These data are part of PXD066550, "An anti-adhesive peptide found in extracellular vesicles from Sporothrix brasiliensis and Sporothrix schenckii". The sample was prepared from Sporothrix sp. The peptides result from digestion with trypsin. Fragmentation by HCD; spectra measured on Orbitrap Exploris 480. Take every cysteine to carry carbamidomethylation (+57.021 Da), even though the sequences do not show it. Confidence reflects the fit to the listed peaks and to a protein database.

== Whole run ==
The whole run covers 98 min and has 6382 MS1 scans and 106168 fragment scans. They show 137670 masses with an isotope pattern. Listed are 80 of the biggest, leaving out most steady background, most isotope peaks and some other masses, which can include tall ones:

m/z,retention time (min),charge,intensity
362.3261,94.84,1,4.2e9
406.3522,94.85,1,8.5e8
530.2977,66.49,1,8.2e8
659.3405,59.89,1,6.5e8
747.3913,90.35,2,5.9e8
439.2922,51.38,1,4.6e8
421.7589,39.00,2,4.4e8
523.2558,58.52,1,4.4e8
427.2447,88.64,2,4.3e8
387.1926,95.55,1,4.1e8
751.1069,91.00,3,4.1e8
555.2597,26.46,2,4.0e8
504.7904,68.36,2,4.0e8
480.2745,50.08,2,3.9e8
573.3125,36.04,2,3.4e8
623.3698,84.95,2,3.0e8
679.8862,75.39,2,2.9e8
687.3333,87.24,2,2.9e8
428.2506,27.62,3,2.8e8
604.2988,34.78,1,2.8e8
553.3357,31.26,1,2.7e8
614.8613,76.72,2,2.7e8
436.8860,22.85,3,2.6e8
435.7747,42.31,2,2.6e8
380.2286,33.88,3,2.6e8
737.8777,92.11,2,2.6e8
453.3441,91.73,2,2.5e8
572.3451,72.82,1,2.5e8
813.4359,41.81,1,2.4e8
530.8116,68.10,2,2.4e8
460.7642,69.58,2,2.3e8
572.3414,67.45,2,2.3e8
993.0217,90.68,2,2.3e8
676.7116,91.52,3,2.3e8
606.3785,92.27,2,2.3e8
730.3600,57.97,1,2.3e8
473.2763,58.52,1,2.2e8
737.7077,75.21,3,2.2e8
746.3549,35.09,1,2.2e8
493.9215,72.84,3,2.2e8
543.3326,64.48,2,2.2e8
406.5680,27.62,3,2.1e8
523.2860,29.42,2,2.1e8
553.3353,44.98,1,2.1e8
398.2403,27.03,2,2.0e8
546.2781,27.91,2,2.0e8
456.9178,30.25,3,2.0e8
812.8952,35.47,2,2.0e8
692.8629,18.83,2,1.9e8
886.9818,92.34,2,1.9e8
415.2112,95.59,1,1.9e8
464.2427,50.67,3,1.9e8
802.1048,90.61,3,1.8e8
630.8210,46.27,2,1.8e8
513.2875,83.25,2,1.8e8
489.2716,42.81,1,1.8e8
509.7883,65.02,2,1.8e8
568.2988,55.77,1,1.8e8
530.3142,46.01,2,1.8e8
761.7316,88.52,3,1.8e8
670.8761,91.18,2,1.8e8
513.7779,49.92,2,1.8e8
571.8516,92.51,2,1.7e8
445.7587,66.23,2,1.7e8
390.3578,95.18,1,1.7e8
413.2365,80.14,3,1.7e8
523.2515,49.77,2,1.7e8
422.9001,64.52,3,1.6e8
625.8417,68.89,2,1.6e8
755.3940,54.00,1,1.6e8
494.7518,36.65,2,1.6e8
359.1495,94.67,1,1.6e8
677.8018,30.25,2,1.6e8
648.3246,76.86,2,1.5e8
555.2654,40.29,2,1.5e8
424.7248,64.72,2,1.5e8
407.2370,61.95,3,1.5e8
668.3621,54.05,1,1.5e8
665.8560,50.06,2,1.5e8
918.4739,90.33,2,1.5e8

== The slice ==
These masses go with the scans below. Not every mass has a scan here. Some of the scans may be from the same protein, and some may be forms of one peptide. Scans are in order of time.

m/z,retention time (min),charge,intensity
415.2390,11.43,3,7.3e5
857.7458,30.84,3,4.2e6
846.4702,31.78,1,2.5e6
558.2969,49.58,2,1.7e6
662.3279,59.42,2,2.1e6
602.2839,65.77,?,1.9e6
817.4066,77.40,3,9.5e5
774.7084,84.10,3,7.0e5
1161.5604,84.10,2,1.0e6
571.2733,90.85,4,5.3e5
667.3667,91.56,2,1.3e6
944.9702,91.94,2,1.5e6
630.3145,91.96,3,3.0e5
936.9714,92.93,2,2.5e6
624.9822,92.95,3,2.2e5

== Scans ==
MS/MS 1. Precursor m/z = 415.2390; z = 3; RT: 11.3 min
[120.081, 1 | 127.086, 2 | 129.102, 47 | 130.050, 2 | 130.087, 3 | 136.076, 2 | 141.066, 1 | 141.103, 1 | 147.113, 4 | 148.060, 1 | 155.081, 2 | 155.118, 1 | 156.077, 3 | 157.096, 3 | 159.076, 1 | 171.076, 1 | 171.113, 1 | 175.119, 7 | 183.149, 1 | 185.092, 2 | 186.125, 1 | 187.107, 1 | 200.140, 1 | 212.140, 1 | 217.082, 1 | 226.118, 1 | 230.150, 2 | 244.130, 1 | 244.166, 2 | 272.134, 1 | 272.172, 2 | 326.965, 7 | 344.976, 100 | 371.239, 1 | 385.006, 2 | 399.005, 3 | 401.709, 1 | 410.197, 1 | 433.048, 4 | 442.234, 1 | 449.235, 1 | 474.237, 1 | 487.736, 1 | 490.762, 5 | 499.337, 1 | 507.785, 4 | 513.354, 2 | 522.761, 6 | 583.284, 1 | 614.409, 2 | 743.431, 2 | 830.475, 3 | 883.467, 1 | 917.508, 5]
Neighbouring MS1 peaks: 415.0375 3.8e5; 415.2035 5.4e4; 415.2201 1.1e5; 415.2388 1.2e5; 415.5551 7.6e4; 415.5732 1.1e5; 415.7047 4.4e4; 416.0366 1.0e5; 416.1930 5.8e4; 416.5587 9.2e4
Fragment annotation: 129.102: y1-H2O, 130.087: y1-NH3, 147.113: y1, 212.140: b2-H2O, 230.150: b2, 244.166: y2, 507.785: y9++, 513.354: y4, 614.409: y5, 743.431: y6, 830.475: y7, 917.508: y8
First choice: TKPSSETIRPK
Est. probability: 0.90
From: Vacuolar inheritance and morphology protein (VAC7, A0ABP0CZ95, Sporothrix eucalyptigena)

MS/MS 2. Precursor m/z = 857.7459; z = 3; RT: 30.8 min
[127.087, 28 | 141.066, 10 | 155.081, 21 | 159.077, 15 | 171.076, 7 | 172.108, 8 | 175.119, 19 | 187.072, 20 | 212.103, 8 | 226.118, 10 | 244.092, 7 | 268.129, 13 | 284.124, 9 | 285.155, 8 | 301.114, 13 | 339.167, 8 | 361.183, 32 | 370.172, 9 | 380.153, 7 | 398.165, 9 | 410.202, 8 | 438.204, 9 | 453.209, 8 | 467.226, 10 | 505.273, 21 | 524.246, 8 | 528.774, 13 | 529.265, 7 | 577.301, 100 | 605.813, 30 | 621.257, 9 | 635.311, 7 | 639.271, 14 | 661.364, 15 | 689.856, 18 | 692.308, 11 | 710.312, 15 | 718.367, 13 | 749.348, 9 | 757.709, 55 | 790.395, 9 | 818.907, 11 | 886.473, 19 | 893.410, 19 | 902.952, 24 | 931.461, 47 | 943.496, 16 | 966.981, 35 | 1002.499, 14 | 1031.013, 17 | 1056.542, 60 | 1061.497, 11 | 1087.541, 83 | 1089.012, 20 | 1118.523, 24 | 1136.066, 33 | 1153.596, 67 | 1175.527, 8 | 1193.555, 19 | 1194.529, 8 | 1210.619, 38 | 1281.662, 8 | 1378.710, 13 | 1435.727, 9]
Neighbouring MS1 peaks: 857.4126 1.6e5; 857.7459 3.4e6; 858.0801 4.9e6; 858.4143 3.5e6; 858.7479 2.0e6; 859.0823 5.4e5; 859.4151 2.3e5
Fragment annotation: 175.119: y1, 577.301: y5, 818.907: y17++, 1061.497: b10, 1118.523: y23-NH3++
First choice: QSTQTTQASQPTSAATSASASPFASR with an M+2 precursor
Est. probability: 0.25
Not ruled out: QEVNM[Oxidation]TLQQWFPACFRTTAAR (0.15)
From: Vacuolar inheritance and morphology protein (VAC7, A0ABP0CZ95, Sporothrix eucalyptigena), if the peptide is right

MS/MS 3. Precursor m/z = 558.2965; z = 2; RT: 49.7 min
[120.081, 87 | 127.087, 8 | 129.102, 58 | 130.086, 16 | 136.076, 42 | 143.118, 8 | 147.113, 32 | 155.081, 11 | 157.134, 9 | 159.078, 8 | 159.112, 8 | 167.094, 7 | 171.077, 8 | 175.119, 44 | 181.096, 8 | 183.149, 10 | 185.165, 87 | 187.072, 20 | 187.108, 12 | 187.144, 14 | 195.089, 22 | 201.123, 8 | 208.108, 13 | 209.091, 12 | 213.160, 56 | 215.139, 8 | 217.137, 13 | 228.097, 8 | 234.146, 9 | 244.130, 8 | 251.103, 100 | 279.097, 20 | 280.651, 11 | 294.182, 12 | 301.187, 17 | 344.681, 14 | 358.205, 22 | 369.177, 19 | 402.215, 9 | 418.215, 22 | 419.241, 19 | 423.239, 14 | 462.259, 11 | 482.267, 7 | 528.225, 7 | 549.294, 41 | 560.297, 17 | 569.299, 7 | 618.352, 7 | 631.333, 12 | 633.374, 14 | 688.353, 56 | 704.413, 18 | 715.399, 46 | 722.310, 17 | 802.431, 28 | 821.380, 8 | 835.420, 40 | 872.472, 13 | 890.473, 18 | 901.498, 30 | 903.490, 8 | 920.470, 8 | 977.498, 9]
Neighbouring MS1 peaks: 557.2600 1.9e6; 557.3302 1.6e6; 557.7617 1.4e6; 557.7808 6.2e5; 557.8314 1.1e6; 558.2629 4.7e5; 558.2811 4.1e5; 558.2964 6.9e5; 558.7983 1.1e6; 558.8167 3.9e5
Fragment annotation: none
First choice: not identified

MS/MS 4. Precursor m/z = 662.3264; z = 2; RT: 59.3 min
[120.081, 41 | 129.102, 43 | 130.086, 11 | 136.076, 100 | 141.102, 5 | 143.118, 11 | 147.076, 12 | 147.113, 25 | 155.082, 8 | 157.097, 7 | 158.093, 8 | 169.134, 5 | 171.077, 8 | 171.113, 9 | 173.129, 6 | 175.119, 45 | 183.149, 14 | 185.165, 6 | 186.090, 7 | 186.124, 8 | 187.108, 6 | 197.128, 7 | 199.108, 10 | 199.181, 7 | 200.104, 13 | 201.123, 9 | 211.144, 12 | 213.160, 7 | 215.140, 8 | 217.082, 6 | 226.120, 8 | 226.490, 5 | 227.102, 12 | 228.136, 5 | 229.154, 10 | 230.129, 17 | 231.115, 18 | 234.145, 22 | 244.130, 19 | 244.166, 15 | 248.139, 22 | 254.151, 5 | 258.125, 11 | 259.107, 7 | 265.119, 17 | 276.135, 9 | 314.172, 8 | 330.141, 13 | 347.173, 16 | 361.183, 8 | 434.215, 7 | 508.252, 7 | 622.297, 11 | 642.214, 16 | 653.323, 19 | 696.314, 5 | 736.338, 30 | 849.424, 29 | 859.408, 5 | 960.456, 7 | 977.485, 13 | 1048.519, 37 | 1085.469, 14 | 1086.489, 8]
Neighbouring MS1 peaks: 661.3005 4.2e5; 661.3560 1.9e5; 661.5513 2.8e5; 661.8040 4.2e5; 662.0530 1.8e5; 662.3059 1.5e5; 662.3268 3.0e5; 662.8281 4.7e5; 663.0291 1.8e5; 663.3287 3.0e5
Fragment annotation: 120.081: imm F, 158.093: y1-NH3, 175.119: y1, 248.139: a2, 258.125: b2-H2O, 259.107: b2-NH3, 276.135: b2, 347.173: b3, 361.183: y3, 508.252: y4, 622.297: y5, 653.323: precursor-H2O++, 736.338: y6, 849.424: y7, 960.456: y8-NH3, 977.485: y8, 1048.519: y9
First choice: QFAQLNNFADR
Est. probability: 0.99
From: ATP-binding cassette transporter CGR1 (PDH1, A0ABP0BF73, Sporothrix eucalyptigena)

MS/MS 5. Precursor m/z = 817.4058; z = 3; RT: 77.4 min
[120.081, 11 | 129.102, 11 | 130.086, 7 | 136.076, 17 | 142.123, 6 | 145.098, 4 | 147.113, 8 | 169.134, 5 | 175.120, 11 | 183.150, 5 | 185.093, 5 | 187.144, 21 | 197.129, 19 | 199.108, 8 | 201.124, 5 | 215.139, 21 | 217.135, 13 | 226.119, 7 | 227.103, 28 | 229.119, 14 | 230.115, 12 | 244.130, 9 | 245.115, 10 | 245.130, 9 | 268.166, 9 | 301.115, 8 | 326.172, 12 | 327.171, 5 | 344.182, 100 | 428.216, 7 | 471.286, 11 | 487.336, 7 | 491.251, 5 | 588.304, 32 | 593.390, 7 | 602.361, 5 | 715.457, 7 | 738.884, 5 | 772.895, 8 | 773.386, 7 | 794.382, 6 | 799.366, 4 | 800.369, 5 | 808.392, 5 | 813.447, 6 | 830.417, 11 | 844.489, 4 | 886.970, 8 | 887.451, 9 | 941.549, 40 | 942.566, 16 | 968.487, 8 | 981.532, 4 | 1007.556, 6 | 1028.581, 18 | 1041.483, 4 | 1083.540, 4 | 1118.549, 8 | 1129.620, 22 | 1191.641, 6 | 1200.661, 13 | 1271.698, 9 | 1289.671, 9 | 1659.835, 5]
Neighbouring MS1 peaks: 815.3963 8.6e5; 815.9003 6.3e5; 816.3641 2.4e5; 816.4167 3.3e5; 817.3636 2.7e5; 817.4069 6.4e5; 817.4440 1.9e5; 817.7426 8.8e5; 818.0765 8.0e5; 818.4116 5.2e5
Fragment annotation: 129.102: y1-H2O, 130.086: y1-NH3, 136.076: imm Y, 147.113: y1, 187.144: a2, 197.129: b2-H2O, 215.139: b2, 226.119: internal AAT-H2O, 244.130: internal AAT, 268.166: b3-H2O, 301.115: internal AND, 487.336: y4, 602.361: y5, 715.457: y6, 772.895: y15++, 773.386: b7-H2O, 830.417: y16++, 844.489: y7, 886.970: y17++, 941.549: y8, 968.487: y18++, 1028.581: y9, 1118.549: y21++, 1129.620: y10, 1200.661: y11, 1271.698: y12, 1659.835: y16
First choice: LTANDYLDGSEAATSPELDALRK
Est. probability: 0.99
From: ATP-binding cassette transporter CGR1 (PDH1, A0ABP0BF73, Sporothrix eucalyptigena)

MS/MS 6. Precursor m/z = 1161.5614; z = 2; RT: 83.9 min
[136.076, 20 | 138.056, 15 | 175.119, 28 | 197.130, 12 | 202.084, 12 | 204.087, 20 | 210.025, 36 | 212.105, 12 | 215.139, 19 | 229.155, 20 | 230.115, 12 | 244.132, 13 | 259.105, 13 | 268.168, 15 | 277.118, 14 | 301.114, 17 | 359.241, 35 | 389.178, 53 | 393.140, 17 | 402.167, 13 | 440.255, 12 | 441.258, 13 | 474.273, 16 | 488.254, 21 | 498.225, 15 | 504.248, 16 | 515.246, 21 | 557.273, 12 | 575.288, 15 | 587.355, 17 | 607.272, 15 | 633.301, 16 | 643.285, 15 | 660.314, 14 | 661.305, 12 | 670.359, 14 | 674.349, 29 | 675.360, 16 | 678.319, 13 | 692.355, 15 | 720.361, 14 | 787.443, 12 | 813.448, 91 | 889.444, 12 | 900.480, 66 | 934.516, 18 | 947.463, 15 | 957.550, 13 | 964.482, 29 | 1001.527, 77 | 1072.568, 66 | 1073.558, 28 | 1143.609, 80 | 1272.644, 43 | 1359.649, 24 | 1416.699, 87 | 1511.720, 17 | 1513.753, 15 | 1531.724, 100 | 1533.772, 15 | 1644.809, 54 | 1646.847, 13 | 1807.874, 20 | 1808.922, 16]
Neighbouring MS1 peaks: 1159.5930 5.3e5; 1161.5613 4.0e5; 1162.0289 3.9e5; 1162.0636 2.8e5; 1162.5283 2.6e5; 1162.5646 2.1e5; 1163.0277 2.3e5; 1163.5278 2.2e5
Compared with scan 5, this peptide measures about 128.09 Da lighter. Shared peaks include scan 5's b2. Shifted by that mass: scan 5's y4 to 359.241 (y3 here), y5 to 474.273 (y4 here), y8 to 813.448 (y7 here), y9 to 900.480 (y8 here), y10 to 1001.527 (y9 here).
Fragment annotation: 136.076: imm Y, 175.119: y1, 197.130: b2-H2O, 215.139: b2, 268.168: b3-H2O, 301.114: internal AND, 359.241: y3, 393.140: internal NDY, 474.273: y4, 498.225: b5-NH3, 515.246: b5, 587.355: y5, 813.448: y7, 900.480: y8, 1001.527: y9, 1072.568: y10, 1143.609: y11, 1272.644: y12, 1416.699: y14, 1531.724: y15, 1644.809: y16, 1807.874: y17
First choice: LTANDYLDGSEAATSPELDALR
Est. probability: 0.99
From: ATP-binding cassette transporter CGR1 (PDH1, A0ABP0BF73, Sporothrix eucalyptigena)

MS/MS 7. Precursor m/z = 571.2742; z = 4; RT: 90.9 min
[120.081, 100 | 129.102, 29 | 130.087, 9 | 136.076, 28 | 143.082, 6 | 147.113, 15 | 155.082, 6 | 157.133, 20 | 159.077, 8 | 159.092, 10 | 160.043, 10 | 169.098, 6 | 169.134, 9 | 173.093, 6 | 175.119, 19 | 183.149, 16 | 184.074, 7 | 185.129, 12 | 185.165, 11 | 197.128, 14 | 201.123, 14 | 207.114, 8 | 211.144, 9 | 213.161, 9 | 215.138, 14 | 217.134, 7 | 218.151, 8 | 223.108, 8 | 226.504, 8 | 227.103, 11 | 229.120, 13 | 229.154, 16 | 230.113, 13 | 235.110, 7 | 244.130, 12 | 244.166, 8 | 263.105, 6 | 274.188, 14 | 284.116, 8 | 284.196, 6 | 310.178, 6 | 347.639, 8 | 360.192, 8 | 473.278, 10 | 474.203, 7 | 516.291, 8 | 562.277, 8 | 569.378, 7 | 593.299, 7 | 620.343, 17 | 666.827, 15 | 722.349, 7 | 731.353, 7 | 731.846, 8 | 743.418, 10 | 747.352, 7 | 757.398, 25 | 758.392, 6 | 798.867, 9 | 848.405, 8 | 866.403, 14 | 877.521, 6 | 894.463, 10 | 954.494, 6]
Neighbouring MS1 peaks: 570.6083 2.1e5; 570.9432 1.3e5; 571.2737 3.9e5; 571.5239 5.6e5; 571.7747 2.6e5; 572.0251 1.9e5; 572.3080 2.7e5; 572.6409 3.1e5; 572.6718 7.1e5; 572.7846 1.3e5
Fragment annotation: 120.081: imm F, 175.119: y1, 235.110: a2, 263.105: b2, 474.203: b4, 620.343: y6, 666.827: y12++, 722.349: y13-H2O++, 731.353: y13++, 757.398: y7, 848.405: y15++, 894.463: y8
First choice: FDNPLSFEGSFFHHGLSTSR
Est. probability: 0.90
From: Vacuolar inheritance and morphology protein (VAC7, A0ABP0CZ95, Sporothrix eucalyptigena)

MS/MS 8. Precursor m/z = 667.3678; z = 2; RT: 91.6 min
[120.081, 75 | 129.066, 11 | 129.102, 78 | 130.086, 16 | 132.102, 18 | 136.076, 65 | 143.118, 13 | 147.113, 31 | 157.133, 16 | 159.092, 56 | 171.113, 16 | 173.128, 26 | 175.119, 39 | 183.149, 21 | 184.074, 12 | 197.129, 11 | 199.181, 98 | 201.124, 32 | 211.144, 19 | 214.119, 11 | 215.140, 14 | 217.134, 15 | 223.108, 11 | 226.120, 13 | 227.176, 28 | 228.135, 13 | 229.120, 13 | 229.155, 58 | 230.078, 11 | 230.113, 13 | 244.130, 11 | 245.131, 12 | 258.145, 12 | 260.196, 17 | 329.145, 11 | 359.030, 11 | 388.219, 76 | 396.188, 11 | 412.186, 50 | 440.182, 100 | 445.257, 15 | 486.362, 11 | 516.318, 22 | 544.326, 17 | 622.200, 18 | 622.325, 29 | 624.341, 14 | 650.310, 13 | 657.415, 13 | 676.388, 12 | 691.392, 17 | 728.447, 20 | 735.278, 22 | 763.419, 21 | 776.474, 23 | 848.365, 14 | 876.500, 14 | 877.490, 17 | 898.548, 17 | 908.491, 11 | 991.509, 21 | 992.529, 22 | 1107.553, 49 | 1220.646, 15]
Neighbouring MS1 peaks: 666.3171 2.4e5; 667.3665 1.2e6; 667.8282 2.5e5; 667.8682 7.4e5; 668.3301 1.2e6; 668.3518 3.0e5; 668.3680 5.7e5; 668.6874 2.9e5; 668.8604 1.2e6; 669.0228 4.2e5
Fragment annotation: 120.081: imm F, 129.102: y1-H2O, 130.086: y1-NH3, 147.113: y1, 199.181: a2, 227.176: b2, 260.196: y2, 486.362: y4, 848.365: b7, 877.490: y7, 992.529: y8, 1107.553: y9, 1220.646: y10
First choice: ILDDEFDLIIK
Est. probability: 0.99
From: Vacuolar inheritance and morphology protein (VAC7, A0ABP0CZ95, Sporothrix eucalyptigena)

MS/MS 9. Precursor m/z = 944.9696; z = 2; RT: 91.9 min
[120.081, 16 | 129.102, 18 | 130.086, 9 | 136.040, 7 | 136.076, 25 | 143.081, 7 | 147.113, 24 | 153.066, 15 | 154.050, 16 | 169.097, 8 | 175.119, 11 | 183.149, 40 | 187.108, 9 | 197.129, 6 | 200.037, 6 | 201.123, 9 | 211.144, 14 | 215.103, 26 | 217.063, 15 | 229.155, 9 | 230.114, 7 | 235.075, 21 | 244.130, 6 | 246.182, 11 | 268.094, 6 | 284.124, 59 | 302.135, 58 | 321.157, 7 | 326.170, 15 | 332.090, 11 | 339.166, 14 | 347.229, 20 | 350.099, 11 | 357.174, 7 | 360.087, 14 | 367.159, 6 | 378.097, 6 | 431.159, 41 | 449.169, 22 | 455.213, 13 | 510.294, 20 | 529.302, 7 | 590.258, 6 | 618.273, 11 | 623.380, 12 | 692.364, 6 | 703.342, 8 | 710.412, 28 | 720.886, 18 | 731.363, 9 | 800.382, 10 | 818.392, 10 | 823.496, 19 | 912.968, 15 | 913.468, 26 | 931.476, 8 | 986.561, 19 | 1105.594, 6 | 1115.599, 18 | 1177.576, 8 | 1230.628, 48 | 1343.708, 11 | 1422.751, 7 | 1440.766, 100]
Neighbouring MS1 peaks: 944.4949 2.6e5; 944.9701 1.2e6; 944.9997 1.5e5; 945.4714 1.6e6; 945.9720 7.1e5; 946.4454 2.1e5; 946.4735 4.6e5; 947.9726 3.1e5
Fragment annotation: 129.102: y1-H2O, 130.086: y1-NH3, 136.076: imm Y, 147.113: y1, 183.149: internal PI-CO, 187.108: a2, 201.123: internal LS, 211.144: internal PI, 215.103: b2, 217.063: internal SM[Oxidation]-H2O, 229.155: y2-NH3, 235.075: internal SM[Oxidation], 246.182: y2, 284.124: b3-H2O, 302.135: b3, 326.170: internal PID, 347.229: y3, 431.159: b4-H2O, 449.169: b4, 455.213: internal PIDE, 510.294: y4, 623.380: y5, 710.412: y6, 720.886: y12++, 731.363: internal PIDEYL, 823.496: y7, 912.968: precursor-CH4SO++, 913.468: precursor-CH4SO++ isotope, 986.561: y8, 1115.599: y9, 1230.628: y10, 1343.708: y11, 1422.751: y12-H2O, 1440.766: y12
First choice: VDSM[Oxidation]PIDEYLSLYTVK
Est. probability: 0.99
From: ATP-binding cassette transporter CGR1 (PDH1, A0ABP0BF73, Sporothrix eucalyptigena)

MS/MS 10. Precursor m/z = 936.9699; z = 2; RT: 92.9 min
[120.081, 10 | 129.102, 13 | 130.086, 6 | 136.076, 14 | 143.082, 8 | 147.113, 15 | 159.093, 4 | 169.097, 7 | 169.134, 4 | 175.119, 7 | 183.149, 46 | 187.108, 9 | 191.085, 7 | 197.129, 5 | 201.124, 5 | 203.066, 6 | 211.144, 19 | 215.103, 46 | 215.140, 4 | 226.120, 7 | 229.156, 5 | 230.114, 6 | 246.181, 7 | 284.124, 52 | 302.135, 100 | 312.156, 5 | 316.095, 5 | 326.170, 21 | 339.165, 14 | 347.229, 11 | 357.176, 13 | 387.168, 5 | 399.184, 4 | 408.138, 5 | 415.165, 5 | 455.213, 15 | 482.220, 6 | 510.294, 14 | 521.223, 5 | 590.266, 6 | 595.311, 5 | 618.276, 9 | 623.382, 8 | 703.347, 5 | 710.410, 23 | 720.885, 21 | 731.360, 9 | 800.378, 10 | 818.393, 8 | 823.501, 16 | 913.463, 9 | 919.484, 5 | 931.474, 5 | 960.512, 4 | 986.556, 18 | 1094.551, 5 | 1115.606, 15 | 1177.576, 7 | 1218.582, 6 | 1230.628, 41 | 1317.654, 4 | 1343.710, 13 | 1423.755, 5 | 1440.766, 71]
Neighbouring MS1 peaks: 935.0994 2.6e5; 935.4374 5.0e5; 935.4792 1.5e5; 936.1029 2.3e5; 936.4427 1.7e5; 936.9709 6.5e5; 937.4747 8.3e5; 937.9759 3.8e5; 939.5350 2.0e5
Relative to scan 9, the neutral mass is about 16.00 Da lighter. Shared peaks include that scan's y6, y7, y8, y9, y10, y11, y12 and y12++.
Fragment annotation: 129.102: y1-H2O, 130.086: y1-NH3, 136.076: imm Y, 147.113: y1, 183.149: internal PI-CO, 187.108: a2, 201.124: internal LS, 203.066: internal DS, 211.144: internal PI, 215.103: b2, 229.156: y2-NH3, 246.181: y2, 284.124: b3-H2O, 302.135: b3, 326.170: internal PID, 347.229: y3, 408.138: internal DEY, 415.165: b4-H2O, 455.213: internal PIDE, 510.294: y4, 521.223: internal IDEY, 618.276: internal PIDEY, 623.382: y5, 710.410: y6, 720.885: y12++, 731.360: internal PIDEYL, 823.501: y7, 986.556: y8, 1115.606: y9, 1230.628: y10, 1343.710: y11, 1440.766: y12
First choice: VDSMPIDEYLSLYTVK
Est. probability: 0.99
From: ATP-binding cassette transporter CGR1 (PDH1, A0ABP0BF73, Sporothrix eucalyptigena)

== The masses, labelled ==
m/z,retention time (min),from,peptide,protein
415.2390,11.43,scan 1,TKPSSETIRPK,VAC7
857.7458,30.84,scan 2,QSTQTTQASQPTSAATSASASPFASR with an M+2 precursor (only a guess),"VAC7, if the peptide is right"
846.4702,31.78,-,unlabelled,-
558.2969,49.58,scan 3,unlabelled,-
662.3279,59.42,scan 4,QFAQLNNFADR,PDH1
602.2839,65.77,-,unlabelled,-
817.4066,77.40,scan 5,LTANDYLDGSEAATSPELDALRK,PDH1
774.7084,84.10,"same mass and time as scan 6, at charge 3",LTANDYLDGSEAATSPELDALR,PDH1
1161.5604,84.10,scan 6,LTANDYLDGSEAATSPELDALR,PDH1
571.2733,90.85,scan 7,FDNPLSFEGSFFHHGLSTSR,VAC7
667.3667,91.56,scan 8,ILDDEFDLIIK,VAC7
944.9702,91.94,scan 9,VDSM[Oxidation]PIDEYLSLYTVK,PDH1
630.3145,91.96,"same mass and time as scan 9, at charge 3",VDSM[Oxidation]PIDEYLSLYTVK,PDH1
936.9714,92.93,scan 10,VDSMPIDEYLSLYTVK,PDH1
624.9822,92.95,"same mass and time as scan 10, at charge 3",VDSMPIDEYLSLYTVK,PDH1

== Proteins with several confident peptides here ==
- Scans 1, 7 and 8: 3 peptides of Vacuolar inheritance and morphology protein (VAC7, A0ABP0CZ95, Sporothrix eucalyptigena). These scans cover residues 401-411, 835-854 and 876-886 of its 932 residues. Scan 2 may belong here too.
- Scans 4, 5, 6, 9 and 10: 4 peptides of ATP-binding cassette transporter CGR1 (PDH1, A0ABP0BF73, Sporothrix eucalyptigena). These scans cover residues 397-407, 424-446 and 534-549 of its 558 residues.